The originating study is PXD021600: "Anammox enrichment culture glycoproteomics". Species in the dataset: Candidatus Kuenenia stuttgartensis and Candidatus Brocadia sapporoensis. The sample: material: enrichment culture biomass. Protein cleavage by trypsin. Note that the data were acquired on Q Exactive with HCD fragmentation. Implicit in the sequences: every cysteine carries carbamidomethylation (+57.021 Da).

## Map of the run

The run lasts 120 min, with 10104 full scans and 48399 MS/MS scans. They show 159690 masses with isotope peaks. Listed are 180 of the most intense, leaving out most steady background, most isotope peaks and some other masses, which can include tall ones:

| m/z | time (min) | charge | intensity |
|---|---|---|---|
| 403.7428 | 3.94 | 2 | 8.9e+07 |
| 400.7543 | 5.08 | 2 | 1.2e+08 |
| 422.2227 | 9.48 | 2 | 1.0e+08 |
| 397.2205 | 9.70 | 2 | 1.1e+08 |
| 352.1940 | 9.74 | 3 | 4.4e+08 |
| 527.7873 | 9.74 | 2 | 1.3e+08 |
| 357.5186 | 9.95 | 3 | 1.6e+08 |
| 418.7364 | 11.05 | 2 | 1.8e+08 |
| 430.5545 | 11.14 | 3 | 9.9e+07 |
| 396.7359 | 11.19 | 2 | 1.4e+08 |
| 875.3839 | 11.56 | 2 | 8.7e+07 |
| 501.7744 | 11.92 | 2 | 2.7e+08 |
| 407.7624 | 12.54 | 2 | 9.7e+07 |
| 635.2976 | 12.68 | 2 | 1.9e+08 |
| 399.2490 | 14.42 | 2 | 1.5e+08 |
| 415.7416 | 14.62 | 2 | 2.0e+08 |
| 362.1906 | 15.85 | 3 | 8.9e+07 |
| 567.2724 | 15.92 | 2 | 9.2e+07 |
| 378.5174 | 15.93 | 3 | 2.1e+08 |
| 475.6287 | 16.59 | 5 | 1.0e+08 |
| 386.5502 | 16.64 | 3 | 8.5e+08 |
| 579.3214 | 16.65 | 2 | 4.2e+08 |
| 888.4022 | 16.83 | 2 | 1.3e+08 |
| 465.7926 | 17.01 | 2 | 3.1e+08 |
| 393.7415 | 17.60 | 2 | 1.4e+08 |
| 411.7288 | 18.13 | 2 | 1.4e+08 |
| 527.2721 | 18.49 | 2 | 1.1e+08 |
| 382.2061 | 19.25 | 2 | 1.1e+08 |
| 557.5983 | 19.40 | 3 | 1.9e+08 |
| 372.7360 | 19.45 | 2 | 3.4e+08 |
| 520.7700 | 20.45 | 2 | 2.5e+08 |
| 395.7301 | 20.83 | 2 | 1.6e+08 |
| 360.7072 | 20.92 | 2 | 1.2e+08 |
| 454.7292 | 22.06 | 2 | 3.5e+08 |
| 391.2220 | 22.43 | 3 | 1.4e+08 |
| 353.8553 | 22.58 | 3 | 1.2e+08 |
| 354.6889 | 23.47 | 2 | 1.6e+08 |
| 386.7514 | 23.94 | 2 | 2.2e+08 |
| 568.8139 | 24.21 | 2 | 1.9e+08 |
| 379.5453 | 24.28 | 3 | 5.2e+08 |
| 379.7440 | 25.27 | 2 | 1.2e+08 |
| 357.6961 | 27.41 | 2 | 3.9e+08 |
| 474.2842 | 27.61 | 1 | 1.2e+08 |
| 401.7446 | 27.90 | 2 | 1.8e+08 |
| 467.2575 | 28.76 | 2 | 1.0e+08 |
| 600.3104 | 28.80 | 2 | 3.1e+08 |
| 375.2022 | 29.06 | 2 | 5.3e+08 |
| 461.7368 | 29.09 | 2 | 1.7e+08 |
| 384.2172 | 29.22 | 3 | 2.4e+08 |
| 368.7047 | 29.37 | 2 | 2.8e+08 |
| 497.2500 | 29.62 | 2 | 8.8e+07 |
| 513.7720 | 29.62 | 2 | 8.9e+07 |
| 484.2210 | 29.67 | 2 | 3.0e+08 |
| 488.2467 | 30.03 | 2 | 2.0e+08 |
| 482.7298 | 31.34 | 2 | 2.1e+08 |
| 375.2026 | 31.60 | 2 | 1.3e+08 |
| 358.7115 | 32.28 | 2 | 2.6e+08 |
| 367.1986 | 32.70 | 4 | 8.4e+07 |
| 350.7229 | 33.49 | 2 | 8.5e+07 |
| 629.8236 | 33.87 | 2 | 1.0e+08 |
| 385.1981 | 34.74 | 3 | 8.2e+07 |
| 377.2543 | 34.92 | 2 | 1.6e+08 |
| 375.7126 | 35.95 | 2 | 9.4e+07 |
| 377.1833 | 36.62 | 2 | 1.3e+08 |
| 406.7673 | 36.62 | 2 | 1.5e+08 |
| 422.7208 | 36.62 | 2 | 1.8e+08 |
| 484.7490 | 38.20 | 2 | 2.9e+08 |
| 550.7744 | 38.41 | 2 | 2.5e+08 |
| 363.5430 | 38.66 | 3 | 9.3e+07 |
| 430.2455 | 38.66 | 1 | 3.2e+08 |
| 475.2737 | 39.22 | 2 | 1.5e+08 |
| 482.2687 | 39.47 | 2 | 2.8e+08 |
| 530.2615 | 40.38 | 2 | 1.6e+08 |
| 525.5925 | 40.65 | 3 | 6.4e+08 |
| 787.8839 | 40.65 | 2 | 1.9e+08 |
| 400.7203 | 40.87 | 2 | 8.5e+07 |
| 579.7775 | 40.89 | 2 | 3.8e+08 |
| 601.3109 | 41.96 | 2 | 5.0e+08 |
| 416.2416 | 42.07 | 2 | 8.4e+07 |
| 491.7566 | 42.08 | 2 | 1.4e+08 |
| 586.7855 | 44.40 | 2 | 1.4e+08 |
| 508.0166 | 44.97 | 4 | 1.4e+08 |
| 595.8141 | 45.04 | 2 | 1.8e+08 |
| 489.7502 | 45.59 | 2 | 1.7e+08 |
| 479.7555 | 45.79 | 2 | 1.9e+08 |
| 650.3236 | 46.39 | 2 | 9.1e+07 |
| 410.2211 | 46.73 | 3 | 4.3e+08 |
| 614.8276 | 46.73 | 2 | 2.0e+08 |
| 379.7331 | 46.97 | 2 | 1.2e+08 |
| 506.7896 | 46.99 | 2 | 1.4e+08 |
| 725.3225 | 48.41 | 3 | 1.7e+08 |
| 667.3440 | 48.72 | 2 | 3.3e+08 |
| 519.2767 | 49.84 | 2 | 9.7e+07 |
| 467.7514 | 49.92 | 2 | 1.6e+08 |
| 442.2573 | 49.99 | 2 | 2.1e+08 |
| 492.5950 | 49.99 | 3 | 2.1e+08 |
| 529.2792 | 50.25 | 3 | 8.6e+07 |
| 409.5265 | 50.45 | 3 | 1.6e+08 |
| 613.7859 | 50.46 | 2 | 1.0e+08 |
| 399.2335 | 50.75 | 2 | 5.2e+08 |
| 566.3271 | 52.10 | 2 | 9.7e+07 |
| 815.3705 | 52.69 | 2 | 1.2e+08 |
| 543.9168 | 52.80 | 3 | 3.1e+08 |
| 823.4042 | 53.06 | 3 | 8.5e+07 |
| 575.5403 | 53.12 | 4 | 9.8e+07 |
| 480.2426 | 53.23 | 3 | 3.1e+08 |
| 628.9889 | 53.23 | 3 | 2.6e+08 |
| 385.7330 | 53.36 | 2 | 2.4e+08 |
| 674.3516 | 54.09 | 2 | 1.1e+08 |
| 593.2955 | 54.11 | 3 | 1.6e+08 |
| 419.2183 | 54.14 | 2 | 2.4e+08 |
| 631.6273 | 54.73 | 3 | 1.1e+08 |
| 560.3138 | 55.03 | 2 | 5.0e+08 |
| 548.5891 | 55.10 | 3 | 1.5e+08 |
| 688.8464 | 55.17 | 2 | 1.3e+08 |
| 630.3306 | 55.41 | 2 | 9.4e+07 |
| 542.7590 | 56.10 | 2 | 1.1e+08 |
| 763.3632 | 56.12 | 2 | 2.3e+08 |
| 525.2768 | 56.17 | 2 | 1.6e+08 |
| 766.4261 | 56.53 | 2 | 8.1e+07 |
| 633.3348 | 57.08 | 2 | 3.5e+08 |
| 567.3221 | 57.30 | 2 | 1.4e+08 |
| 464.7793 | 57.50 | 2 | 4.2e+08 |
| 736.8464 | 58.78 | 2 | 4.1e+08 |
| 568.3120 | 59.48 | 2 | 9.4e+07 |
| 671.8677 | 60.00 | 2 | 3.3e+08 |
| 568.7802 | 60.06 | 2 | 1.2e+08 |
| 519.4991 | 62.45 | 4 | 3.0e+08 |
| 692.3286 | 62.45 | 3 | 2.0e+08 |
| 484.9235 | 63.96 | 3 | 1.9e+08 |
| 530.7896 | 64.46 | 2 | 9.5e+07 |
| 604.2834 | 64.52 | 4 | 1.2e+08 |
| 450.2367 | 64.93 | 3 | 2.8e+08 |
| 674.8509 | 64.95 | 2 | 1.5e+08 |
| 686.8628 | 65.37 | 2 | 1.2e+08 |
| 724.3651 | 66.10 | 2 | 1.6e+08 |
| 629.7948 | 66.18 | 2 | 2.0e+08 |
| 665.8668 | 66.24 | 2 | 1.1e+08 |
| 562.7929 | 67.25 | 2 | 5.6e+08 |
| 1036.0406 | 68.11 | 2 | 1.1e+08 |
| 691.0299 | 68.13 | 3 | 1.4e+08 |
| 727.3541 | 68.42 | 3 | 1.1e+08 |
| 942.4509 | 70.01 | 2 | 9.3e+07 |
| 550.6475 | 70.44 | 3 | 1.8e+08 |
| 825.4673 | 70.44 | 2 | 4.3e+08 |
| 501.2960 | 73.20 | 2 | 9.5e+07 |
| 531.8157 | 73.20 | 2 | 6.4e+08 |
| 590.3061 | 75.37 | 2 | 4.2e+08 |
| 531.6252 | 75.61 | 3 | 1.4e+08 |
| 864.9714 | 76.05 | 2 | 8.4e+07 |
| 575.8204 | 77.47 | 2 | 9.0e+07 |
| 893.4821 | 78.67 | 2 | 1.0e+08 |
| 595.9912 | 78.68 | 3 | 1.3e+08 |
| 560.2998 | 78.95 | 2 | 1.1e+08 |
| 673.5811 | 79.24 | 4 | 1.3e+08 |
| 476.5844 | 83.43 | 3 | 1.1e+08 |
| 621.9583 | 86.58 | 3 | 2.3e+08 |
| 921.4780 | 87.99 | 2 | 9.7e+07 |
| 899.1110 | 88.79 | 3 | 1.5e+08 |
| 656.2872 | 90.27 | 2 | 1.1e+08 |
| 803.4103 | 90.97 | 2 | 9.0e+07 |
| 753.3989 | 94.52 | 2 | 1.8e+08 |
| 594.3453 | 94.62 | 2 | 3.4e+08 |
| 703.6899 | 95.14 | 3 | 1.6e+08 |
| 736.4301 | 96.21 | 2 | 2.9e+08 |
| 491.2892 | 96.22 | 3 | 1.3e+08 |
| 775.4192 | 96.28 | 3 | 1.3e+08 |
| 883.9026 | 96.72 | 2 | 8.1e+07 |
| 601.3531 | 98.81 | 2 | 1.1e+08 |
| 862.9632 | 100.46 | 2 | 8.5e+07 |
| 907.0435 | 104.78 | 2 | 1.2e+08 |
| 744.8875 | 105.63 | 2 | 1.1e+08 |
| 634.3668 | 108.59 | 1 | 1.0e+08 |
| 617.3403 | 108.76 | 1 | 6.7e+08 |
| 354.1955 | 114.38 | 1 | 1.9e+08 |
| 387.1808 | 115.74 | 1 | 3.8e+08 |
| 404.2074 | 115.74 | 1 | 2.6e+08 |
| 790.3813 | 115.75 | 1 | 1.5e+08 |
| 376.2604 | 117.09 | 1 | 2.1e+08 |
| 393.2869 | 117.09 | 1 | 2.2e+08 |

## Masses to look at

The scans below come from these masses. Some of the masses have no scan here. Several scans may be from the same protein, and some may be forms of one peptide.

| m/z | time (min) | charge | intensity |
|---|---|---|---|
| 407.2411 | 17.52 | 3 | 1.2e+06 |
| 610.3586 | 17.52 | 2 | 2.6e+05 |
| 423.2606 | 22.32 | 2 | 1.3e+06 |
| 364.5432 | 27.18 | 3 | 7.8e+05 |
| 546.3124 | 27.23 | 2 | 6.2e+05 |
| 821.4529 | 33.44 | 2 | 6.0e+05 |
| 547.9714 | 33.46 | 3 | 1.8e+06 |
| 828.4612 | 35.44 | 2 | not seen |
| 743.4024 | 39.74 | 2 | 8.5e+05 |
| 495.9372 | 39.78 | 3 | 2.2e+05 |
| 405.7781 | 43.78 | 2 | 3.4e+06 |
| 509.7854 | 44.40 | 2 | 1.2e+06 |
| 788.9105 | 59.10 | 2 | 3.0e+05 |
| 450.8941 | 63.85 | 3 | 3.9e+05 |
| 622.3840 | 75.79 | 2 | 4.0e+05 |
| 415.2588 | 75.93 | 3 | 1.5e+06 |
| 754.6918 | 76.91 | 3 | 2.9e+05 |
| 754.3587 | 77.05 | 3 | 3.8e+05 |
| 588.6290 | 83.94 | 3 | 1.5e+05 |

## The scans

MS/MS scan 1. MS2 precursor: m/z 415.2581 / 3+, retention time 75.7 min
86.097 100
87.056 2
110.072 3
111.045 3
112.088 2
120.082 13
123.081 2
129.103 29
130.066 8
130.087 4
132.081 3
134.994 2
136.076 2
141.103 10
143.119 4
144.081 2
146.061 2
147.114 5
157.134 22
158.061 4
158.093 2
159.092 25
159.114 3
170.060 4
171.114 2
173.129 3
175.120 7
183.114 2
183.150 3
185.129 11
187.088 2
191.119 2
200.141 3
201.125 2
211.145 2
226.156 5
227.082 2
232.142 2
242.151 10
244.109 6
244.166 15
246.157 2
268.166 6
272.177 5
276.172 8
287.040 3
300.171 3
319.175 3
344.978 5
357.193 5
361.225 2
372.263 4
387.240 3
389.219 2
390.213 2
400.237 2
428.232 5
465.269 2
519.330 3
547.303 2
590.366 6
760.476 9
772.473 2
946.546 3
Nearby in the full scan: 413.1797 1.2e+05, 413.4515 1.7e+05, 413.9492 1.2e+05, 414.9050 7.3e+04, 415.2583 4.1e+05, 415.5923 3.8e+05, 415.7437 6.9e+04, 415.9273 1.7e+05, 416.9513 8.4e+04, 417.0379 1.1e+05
Peptide call: IAIWGLAFKPK [0.99]
From: UDP-glucose 6-dehydrogenase (tuaD, Q1Q302, Kuenenia stuttgartiensis)
Fragment annotation:
m/z 86.10: immonium L/I
m/z 120.08: immonium F
m/z 129.10: y1-H2O
m/z 130.09: y1-NH3
m/z 143.12: internal GL-CO
m/z 147.11: y1
m/z 157.13: a2
m/z 159.09: immonium W
m/z 171.11: internal GL
m/z 185.13: b2
m/z 226.16: y2-H2O
m/z 242.15: internal GLA
m/z 244.11: internal WG
m/z 244.17: y2
m/z 272.18: internal IW-CO
m/z 276.17: internal FK
m/z 300.17: internal IW
m/z 357.19: internal IWG
m/z 372.26: y3
m/z 389.22: internal GLAF
m/z 428.23: internal AIWG
m/z 465.27: y8-NH3++
m/z 519.33: y4
m/z 590.37: y5
m/z 760.48: y7
m/z 946.55: y8

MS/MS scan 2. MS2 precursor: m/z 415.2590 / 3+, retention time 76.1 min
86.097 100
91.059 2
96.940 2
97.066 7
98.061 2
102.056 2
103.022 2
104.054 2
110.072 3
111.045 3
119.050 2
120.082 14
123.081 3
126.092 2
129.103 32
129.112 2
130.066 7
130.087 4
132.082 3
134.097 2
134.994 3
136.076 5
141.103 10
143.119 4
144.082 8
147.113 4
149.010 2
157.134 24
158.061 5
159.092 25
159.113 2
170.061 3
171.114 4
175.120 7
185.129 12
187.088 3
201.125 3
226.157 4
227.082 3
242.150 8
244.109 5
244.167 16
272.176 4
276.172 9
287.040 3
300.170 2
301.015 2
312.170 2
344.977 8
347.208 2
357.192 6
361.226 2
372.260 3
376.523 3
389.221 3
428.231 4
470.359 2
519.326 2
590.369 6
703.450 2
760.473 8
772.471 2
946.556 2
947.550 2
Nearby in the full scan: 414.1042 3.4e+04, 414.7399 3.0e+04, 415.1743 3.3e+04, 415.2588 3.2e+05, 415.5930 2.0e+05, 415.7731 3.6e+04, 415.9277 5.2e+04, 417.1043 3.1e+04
The same precursor as scan 1 and at about the same time. The peaks in common include scan 1's b2, y1, y2, y3, y4, y5, y7 and y8.
Peptide call: IAIWGLAFKPK [0.99]
From: UDP-glucose 6-dehydrogenase (tuaD, Q1Q302, Kuenenia stuttgartiensis)
Fragment annotation:
m/z 86.10: immonium L/I
m/z 120.08: immonium F
m/z 129.10: y1-H2O
m/z 130.09: y1-NH3
m/z 143.12: internal GL-CO
m/z 147.11: y1
m/z 157.13: a2
m/z 159.09: immonium W
m/z 171.11: internal GL
m/z 185.13: b2
m/z 226.16: y2-H2O
m/z 242.15: internal GLA
m/z 244.11: internal WG
m/z 244.17: y2
m/z 272.18: internal IW-CO
m/z 276.17: internal FK
m/z 300.17: internal IW
m/z 347.21: internal AFK
m/z 357.19: internal IWG
m/z 372.26: y3
m/z 389.22: internal GLAF
m/z 428.23: internal AIWG
m/z 519.33: y4
m/z 590.37: y5
m/z 703.45: y6
m/z 760.47: y7
m/z 946.56: y8

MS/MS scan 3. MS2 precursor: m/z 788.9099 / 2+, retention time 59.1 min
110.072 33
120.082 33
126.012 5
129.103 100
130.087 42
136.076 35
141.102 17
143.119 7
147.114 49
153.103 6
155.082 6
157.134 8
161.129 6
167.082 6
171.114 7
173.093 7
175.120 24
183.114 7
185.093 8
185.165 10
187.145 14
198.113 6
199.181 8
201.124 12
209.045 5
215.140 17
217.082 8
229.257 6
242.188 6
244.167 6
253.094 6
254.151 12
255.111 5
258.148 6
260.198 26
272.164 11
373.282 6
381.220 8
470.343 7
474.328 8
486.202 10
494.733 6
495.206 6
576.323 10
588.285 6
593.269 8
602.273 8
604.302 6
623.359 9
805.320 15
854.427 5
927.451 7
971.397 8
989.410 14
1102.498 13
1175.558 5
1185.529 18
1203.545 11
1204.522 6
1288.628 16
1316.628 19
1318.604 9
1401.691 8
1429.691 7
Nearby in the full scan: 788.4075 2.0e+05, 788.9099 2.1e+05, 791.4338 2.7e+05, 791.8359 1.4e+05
Peptide call: TDDMRDAPSITLIK as its M+1 isotope [0.99]
From: UDP-glucose 6-dehydrogenase (tuaD, Q1Q302, Kuenenia stuttgartiensis)
Fragment annotation:
m/z 129.10: y1-H2O
m/z 130.09: y1-NH3
m/z 147.11: y1
m/z 217.08: b2
m/z 242.19: y2-H2O
m/z 260.20: y2
m/z 373.28: y3
m/z 474.33: y4
m/z 486.20: b9-H2O++
m/z 495.21: b9++
m/z 593.27: b11-H2O++
m/z 602.27: b11++
m/z 805.32: b7
m/z 971.40: b9-H2O
m/z 989.41: b9
m/z 1102.50: b10
m/z 1185.53: b11-H2O
m/z 1203.55: b11
m/z 1288.63: a12
m/z 1316.63: b12
m/z 1429.69: b13

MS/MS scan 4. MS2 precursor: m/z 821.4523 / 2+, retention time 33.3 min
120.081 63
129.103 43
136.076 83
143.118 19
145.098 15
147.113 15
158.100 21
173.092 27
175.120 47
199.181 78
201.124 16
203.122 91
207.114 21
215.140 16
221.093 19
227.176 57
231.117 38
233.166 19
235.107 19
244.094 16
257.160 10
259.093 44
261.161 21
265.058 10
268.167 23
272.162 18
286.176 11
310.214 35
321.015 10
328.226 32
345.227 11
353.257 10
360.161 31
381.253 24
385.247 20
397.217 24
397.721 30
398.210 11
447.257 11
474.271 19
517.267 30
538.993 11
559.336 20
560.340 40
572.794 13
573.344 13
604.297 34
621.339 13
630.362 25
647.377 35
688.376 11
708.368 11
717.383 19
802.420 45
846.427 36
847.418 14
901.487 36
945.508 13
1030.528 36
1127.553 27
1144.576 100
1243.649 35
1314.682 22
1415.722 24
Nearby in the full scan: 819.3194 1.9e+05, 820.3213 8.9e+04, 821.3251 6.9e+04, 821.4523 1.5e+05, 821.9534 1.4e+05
Peptide call: ILTAVNEVNEQQKR [0.99]
From: UDP-glucose 6-dehydrogenase (tuaD, Q1Q302, Kuenenia stuttgartiensis)
Fragment annotation:
m/z 175.12: y1
m/z 199.18: a2
m/z 227.18: b2
m/z 268.17: internal LTA-H2O
m/z 272.16: internal TAV
m/z 286.18: internal LTA
m/z 310.21: b3-H2O
m/z 328.23: b3
m/z 381.25: b4-H2O
m/z 385.25: internal LTAV
m/z 559.34: y4
m/z 572.79: y9++
m/z 688.38: y5
m/z 708.37: y12++
m/z 802.42: y6
m/z 901.49: y7
m/z 1030.53: y8
m/z 1127.55: y9-NH3
m/z 1144.58: y9
m/z 1243.65: y10
m/z 1314.68: y11
m/z 1415.72: y12

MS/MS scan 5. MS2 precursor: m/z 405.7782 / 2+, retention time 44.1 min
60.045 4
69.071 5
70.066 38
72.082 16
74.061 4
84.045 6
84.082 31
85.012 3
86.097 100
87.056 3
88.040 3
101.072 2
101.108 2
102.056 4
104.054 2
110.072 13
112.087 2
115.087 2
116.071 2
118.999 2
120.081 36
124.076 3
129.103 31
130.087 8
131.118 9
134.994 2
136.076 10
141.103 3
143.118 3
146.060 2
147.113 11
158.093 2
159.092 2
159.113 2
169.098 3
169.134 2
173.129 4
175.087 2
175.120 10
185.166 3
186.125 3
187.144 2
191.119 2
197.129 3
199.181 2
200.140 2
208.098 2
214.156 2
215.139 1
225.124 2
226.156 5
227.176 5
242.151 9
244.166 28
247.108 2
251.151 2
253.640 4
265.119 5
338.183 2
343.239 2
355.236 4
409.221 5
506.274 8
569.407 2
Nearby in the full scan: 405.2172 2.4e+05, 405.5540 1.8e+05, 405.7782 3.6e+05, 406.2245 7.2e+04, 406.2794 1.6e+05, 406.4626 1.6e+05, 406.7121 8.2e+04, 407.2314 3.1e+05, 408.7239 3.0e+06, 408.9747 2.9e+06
Peptide call: IQILVPK [0.90]
From: UDP-glucose 6-dehydrogenase (tuaD, Q1Q302, Kuenenia stuttgartiensis)
Fragment annotation:
m/z 70.07: immonium P
m/z 72.08: immonium V
m/z 84.05: immonium Q-NH3
m/z 84.08: immonium K-NH3
m/z 86.10: immonium L/I
m/z 101.07: immonium Q
m/z 101.11: immonium K
m/z 129.10: y1-H2O
m/z 130.09: y1-NH3
m/z 147.11: y1
m/z 169.13: internal VP-CO
m/z 197.13: internal VP
m/z 199.18: internal IL-CO
m/z 214.16: a2
m/z 225.12: b2-NH3
m/z 226.16: y2-H2O
m/z 227.18: internal IL
m/z 242.15: b2
m/z 244.17: y2
m/z 343.24: y3
m/z 355.24: b3
m/z 569.41: y5

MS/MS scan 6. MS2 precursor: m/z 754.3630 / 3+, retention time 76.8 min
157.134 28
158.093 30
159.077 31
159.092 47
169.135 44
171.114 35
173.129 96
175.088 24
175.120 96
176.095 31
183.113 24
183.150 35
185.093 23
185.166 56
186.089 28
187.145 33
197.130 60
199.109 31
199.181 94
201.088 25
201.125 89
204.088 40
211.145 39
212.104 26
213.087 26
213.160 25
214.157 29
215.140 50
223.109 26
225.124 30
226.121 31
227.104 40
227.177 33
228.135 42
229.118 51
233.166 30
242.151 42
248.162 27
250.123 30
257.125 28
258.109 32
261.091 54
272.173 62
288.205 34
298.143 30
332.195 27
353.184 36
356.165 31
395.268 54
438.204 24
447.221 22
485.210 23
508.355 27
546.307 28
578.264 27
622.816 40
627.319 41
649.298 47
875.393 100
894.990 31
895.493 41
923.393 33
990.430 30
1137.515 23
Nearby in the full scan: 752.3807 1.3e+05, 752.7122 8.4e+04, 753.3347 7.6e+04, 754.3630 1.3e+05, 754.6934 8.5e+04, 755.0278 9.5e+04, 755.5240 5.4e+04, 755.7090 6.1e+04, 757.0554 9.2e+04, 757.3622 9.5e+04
Peptide call: QLQEAGAQINAFDPEAMDNAK [0.90]
From: UDP-glucose 6-dehydrogenase (tuaD, Q1Q302, Kuenenia stuttgartiensis)
Fragment annotation:
m/z 201.13: y2-NH3
m/z 214.16: a2
m/z 225.12: b2-NH3
m/z 242.15: b2
m/z 257.13: internal GAQ
m/z 258.11: internal EAG
m/z 298.14: internal PEA
m/z 332.20: y3
m/z 353.18: b3-NH3
m/z 438.20: y8++
m/z 447.22: y4
m/z 578.26: y5
m/z 627.32: b6
m/z 649.30: y6
m/z 875.39: y8
m/z 990.43: y9
m/z 1137.52: y10

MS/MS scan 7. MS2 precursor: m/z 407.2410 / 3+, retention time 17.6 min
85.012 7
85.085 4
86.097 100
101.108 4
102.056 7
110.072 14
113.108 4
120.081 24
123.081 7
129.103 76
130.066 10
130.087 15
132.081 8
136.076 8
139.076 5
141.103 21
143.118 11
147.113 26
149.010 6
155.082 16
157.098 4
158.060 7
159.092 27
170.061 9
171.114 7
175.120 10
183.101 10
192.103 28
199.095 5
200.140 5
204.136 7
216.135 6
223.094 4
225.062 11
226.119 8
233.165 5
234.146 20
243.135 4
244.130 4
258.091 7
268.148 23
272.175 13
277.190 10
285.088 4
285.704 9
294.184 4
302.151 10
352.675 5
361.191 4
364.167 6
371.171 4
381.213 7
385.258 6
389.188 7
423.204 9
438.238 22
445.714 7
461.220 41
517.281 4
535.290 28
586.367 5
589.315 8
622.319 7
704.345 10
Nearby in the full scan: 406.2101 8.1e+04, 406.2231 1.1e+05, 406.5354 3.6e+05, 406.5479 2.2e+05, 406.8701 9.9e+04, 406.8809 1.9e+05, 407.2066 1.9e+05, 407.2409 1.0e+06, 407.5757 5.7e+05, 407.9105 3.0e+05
Peptide call: KKIEVSPGFSK [0.99]
From: Large ribosomal subunit protein bL35 (rpmI, Q1Q3Z9, Kuenenia stuttgartiensis)
Fragment annotation:
m/z 86.10: immonium L/I
m/z 101.11: a1
m/z 102.06: immonium E
m/z 120.08: immonium F
m/z 129.10: b2++
m/z 130.09: y1-NH3
m/z 147.11: y1
m/z 155.08: internal PG
m/z 216.14: y2-H2O
m/z 234.15: y2
m/z 243.14: internal IE
m/z 268.15: y5++
m/z 302.15: internal PGF
m/z 381.21: y3
m/z 438.24: y4
m/z 517.28: y5-H2O
m/z 535.29: y5
m/z 622.32: y6

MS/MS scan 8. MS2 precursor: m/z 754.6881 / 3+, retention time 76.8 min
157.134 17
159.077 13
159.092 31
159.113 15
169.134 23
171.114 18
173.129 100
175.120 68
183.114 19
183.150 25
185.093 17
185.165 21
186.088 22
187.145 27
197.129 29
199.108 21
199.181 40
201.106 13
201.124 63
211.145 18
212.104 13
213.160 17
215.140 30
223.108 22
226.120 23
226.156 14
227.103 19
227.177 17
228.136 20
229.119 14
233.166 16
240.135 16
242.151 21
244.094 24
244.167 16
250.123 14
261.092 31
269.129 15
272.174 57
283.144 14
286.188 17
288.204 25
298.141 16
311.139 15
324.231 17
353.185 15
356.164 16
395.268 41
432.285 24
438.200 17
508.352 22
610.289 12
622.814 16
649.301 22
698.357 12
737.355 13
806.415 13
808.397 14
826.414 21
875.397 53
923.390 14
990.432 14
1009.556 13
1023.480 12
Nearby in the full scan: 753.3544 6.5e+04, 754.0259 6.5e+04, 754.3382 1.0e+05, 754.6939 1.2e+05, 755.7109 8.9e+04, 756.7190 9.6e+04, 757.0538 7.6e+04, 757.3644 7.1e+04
Against scan 6, this peptide measures about 0.98 Da heavier. Shared peaks include scan 6's b2, y6, y8, y8++ and y9.
Peptide call: QLQEAGAQIN(deam)AFDPEAMDNAK [0.65]; QLQEAGAQINAFDPEAMDNAK as its M+1 isotope [0.10]
Either deamidation, or the instrument picked a heavier isotope.
From: UDP-glucose 6-dehydrogenase (tuaD, Q1Q302, Kuenenia stuttgartiensis), if the peptide is right
Fragment annotation (first sequence):
m/z 201.12: y2-NH3
m/z 242.15: b2
m/z 353.19: b3-NH3
m/z 438.20: y8++
m/z 610.29: b6-NH3
m/z 649.30: y6
m/z 698.36: b7
m/z 808.40: b8-H2O
m/z 826.41: b8
m/z 875.40: y8
m/z 990.43: y9

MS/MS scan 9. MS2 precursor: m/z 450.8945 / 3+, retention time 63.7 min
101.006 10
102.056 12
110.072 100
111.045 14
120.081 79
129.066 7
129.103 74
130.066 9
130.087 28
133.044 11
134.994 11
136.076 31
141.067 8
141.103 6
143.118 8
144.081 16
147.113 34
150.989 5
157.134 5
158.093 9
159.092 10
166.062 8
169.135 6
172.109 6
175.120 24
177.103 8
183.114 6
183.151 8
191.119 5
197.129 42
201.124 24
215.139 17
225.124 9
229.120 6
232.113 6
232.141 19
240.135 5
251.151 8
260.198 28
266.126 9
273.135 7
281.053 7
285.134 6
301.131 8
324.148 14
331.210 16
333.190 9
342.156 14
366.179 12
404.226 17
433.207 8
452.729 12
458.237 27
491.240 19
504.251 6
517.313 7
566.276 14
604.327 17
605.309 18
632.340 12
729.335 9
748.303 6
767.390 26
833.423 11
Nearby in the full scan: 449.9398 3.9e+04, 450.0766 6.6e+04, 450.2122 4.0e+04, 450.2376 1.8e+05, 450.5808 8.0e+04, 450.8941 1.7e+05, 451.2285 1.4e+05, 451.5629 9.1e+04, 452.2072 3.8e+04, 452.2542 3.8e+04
Peptide call: ELGFHYLCVGR [0.99]
From: UDP-glucose 6-dehydrogenase (tuaD, Q1Q302, Kuenenia stuttgartiensis)
Fragment annotation:
m/z 102.06: a1
m/z 110.07: immonium H
m/z 120.08: immonium F
m/z 133.04: immonium C(cam)
m/z 136.08: immonium Y
m/z 158.09: y1-NH3
m/z 175.12: y1
m/z 215.14: a2
m/z 225.12: b2-H2O
m/z 232.14: y2
m/z 331.21: y3
m/z 342.16: internal GFH
m/z 452.73: y7++
m/z 491.24: y4
m/z 566.28: b5-H2O
m/z 604.33: y5
m/z 729.34: b6-H2O
m/z 767.39: y6

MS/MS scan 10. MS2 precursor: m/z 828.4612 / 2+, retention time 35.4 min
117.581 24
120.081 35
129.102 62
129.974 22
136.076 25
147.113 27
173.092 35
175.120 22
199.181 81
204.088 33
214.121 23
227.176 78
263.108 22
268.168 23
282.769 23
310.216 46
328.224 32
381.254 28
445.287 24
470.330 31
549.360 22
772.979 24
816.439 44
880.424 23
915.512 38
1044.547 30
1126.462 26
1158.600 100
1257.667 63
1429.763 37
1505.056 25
Compared with scan 4, this peptide measures about 14.02 Da heavier. The peaks in common include that scan's b2, b3 and y1. Shifted by that mass: scan 4's y6 to 816.44, y7 to 915.51, y8 to 1044.55, y9 to 1158.60, y10 to 1257.67.
Peptide call: ILTAVNEVNEQQK(me)R [0.55]; ILTAVNEVNE(me)QQKR [0.30]
The doubt is over which residue is modified.
From: UDP-glucose 6-dehydrogenase (tuaD, Q1Q302, Kuenenia stuttgartiensis)
Fragment annotation (first sequence):
m/z 173.09: internal TA
m/z 175.12: y1
m/z 199.18: a2
m/z 214.12: internal VN
m/z 227.18: b2
m/z 310.22: b3-H2O
m/z 328.22: b3
m/z 381.25: b4-H2O
m/z 445.29: y3
m/z 816.44: y6
m/z 915.51: y7
m/z 1044.55: y8
m/z 1158.60: y9
m/z 1257.67: y10
m/z 1429.76: y12

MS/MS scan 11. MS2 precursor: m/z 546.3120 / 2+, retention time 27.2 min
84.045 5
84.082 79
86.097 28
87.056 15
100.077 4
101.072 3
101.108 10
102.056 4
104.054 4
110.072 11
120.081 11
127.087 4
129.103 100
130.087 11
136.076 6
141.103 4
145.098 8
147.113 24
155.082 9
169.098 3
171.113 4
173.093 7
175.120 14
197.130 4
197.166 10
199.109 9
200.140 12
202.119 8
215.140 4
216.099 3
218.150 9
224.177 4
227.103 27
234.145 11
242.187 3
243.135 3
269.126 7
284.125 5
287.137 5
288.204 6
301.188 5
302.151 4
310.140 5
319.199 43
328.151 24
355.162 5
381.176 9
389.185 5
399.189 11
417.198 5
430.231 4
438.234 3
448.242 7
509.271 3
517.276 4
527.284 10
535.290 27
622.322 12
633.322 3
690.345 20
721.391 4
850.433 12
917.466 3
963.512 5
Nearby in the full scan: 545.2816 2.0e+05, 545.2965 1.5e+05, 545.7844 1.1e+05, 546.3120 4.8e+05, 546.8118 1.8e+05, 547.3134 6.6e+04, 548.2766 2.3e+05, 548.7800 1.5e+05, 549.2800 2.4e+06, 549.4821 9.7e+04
Compared with scan 7, the neutral mass is about 128.09 Da lighter. Recurring here: scan 7's y1, y2, y4, y5 and y6.
Peptide call: KIEVSPGFSK [0.99]
From: Large ribosomal subunit protein bL35 (rpmI, Q1Q3Z9, Kuenenia stuttgartiensis)
Fragment annotation:
m/z 84.05: immonium E-H2O
m/z 84.08: immonium K-NH3
m/z 86.10: immonium L/I
m/z 101.11: a1
m/z 102.06: immonium E
m/z 120.08: immonium F
m/z 129.10: y1-H2O
m/z 130.09: y1-NH3
m/z 147.11: y1
m/z 224.18: b2-H2O
m/z 234.15: y2
m/z 242.19: b2
m/z 302.15: internal PGF
m/z 389.19: internal SPGF
m/z 438.23: y4
m/z 517.28: y5-H2O
m/z 535.29: y5
m/z 622.32: y6
m/z 721.39: y7
m/z 850.43: y8
m/z 963.51: y9
Likely also present: ATNIGSEEIR (2+), giving b2 173.09, y1 175.12, b3 287.14, y2 288.20, y5 633.32, y6 690.35, y8 917.47

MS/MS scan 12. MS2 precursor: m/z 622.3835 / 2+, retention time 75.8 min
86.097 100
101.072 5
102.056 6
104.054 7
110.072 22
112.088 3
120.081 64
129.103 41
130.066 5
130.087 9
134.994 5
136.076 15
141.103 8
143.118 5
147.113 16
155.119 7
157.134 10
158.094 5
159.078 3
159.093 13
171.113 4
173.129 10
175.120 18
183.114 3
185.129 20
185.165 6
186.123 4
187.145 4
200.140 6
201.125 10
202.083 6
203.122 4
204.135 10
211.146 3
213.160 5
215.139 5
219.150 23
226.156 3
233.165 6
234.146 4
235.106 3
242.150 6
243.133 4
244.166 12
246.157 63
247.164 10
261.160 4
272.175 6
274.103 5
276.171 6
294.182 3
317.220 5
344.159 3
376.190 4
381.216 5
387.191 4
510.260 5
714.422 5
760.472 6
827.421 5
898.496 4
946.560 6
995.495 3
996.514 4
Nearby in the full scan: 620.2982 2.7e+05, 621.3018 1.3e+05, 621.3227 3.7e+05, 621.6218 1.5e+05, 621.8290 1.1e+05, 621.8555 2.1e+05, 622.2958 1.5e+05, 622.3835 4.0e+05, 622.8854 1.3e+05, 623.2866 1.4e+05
Same neutral mass as scan 1, in a different charge state and at about the same time. Shared peaks include that scan's b2, y1, y2, y7 and y8.
Peptide call: IAIWGLAFKPK [0.95]
From: UDP-glucose 6-dehydrogenase (tuaD, Q1Q302, Kuenenia stuttgartiensis)
Fragment annotation:
m/z 86.10: immonium L/I
m/z 120.08: immonium F
m/z 129.10: y1-H2O
m/z 130.09: y1-NH3
m/z 147.11: y1
m/z 157.13: a2
m/z 159.09: immonium W
m/z 185.13: b2
m/z 226.16: y2-H2O
m/z 242.15: internal GLA
m/z 244.17: y2
m/z 760.47: y7
m/z 946.56: y8

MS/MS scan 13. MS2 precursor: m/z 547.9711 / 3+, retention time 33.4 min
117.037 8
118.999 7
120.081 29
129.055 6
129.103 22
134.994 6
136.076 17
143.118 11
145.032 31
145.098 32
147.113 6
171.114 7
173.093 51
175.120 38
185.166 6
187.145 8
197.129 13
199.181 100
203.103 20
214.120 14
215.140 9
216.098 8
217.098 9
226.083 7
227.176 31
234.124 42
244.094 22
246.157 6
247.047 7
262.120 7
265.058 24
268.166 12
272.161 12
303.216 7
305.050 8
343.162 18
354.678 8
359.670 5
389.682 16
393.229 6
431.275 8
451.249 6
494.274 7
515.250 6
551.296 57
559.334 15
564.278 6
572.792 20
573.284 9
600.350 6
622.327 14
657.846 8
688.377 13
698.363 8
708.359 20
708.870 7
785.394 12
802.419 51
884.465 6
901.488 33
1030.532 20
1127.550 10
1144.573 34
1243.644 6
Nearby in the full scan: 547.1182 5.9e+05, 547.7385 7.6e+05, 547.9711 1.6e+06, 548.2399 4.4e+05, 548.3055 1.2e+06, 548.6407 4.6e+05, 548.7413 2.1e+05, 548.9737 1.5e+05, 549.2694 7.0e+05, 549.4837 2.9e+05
The same neutral mass as scan 4, at another charge and at about the same time. Recurring here: that scan's y4, y5, y6, y7, y8, y9, y9++ and y10.
Peptide call: ILTAVNEVNEQQKR [0.99]
From: UDP-glucose 6-dehydrogenase (tuaD, Q1Q302, Kuenenia stuttgartiensis)
Fragment annotation:
m/z 143.12: internal AV-CO
m/z 145.10: internal TA-CO
m/z 171.11: internal AV
m/z 173.09: internal TA
m/z 175.12: y1
m/z 187.15: internal LT-CO
m/z 197.13: internal LT-H2O
m/z 199.18: a2
m/z 214.12: internal VN
m/z 215.14: internal LT
m/z 216.10: internal NE-CO
m/z 226.08: internal NE-H2O
m/z 227.18: b2
m/z 244.09: internal NE
m/z 272.16: internal TAV
m/z 303.22: y2
m/z 343.16: internal VNE
m/z 431.28: y3
m/z 451.25: y7++
m/z 559.33: y4
m/z 564.28: y9-NH3++
m/z 572.79: y9++
m/z 622.33: y10++
m/z 657.85: y11++
m/z 688.38: y5
m/z 785.39: y6-NH3
m/z 802.42: y6
m/z 884.47: y7-NH3
m/z 901.49: y7
m/z 1030.53: y8
m/z 1127.55: y9-NH3
m/z 1144.57: y9
m/z 1243.64: y10

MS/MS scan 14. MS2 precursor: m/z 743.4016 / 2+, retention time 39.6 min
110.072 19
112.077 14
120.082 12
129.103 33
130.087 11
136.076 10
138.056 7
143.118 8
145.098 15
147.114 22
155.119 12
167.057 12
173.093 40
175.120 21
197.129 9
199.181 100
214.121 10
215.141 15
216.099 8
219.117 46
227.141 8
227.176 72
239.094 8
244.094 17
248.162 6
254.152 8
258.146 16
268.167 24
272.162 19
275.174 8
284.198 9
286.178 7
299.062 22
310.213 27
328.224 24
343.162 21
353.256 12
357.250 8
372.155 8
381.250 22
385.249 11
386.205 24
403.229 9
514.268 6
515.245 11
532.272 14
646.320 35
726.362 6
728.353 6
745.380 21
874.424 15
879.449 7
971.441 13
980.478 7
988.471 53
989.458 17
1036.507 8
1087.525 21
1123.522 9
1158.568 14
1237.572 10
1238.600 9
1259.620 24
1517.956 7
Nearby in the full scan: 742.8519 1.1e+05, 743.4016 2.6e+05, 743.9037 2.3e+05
Compared with scan 4, the neutral mass is about 156.10 Da lighter. Recurring here: scan 4's b2 and b3. Shifted by that mass: scan 4's y4 to 403.23 (y3 here), y5 to 532.27 (y4 here), y6 to 646.32 (y5 here), y7 to 745.38 (y6 here), y8 to 874.42 (y7 here).
Peptide call: ILTAVNEVNEQQK [0.99]
From: UDP-glucose 6-dehydrogenase (tuaD, Q1Q302, Kuenenia stuttgartiensis)
Fragment annotation:
m/z 129.10: y1-H2O
m/z 130.09: y1-NH3
m/z 145.10: internal TA-CO
m/z 147.11: y1
m/z 173.09: internal TA
m/z 197.13: internal LT-H2O
m/z 199.18: a2
m/z 215.14: internal LT
m/z 216.10: internal NE-CO
m/z 227.18: b2
m/z 244.09: internal NE
m/z 258.15: y2-NH3
m/z 272.16: internal TAV
m/z 275.17: y2
m/z 310.21: b3-H2O
m/z 328.22: b3
m/z 343.16: internal VNE
m/z 381.25: b4-H2O
m/z 386.21: y3-NH3
m/z 403.23: y3
m/z 514.27: y4-H2O
m/z 515.25: y4-NH3
m/z 532.27: y4
m/z 646.32: y5
m/z 728.35: y6-NH3
m/z 745.38: y6
m/z 874.42: y7
m/z 971.44: y8-NH3
m/z 988.47: y8
m/z 1087.53: y9
m/z 1158.57: y10
m/z 1259.62: y11

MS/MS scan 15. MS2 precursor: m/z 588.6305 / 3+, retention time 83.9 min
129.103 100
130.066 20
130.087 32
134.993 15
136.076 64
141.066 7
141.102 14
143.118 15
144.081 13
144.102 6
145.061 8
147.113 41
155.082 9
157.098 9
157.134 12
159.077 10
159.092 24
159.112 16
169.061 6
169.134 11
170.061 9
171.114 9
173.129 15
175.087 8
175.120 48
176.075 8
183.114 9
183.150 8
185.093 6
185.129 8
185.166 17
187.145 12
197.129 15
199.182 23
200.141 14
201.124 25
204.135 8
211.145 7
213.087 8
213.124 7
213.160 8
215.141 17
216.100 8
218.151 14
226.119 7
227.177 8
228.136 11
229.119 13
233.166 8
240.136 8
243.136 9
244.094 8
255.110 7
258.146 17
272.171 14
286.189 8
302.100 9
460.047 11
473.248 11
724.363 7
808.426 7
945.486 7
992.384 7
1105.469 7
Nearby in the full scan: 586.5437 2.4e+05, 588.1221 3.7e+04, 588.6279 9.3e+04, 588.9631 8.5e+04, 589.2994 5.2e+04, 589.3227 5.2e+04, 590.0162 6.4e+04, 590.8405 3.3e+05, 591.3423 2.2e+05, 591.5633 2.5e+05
Peptide call: SGLIDDAFHEYNIAAK [0.90]
From: Putative O-linked GlcNAc transferase (KsCSTR_46320, Q1PWB4, Kuenenia stuttgartiensis)
Fragment annotation:
m/z 129.10: y1-H2O
m/z 130.09: y1-NH3
m/z 136.08: immonium Y
m/z 145.06: b2
m/z 147.11: y1
m/z 200.14: y2-H2O
m/z 201.12: y2-NH3
m/z 218.15: y2
m/z 240.14: b3-H2O
m/z 258.15: b3
m/z 302.10: internal DDA
m/z 473.25: y8++
m/z 808.43: y7
m/z 945.49: y8

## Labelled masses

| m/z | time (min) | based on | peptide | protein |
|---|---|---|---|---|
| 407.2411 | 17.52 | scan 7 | KKIEVSPGFSK | rpmI |
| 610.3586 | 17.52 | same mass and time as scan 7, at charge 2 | KKIEVSPGFSK | rpmI |
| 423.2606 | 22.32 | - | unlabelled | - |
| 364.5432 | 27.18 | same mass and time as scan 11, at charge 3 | KIEVSPGFSK | rpmI |
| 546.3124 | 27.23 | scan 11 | KIEVSPGFSK | rpmI |
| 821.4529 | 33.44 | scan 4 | ILTAVNEVNEQQKR | tuaD |
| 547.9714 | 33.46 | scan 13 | ILTAVNEVNEQQKR | tuaD |
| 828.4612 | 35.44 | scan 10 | ILTAVNEVNEQQK(me)R (site uncertain) | tuaD |
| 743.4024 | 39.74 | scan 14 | ILTAVNEVNEQQK | tuaD |
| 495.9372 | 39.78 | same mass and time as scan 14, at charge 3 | ILTAVNEVNEQQK | tuaD |
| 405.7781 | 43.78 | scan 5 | IQILVPK | tuaD |
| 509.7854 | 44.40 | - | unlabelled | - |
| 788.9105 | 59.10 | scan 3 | TDDMRDAPSITLIK as its M+1 isotope | tuaD |
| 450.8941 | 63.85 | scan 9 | ELGFHYLCVGR | tuaD |
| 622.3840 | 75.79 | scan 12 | IAIWGLAFKPK | tuaD |
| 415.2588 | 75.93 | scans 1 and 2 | IAIWGLAFKPK | tuaD |
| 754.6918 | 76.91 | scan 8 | QLQEAGAQIN(deam)AFDPEAMDNAK (uncertain) | tuaD, if the peptide is right |
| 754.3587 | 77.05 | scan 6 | QLQEAGAQINAFDPEAMDNAK | tuaD |
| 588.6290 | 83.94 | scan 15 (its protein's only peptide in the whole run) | SGLIDDAFHEYNIAAK | Putative O-linked GlcNAc transferase (Q1PWB4) (rests on one peptide) |

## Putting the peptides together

- Scans 1, 2, 3, 4, 5, 6, 9, 10, 12, 13 and 14: 7 peptides of UDP-glucose 6-dehydrogenase (tuaD, Q1Q302, Kuenenia stuttgartiensis). These scans cover residues 284-297, 303-309, 315-360 and 422-432 of its 432 residues. Scan 8 may belong here too.
- Scans 7 and 11: 2 peptides of Large ribosomal subunit protein bL35 (rpmI, Q1Q3Z9, Kuenenia stuttgartiensis). These scans cover residues 46-56 of its 65 residues.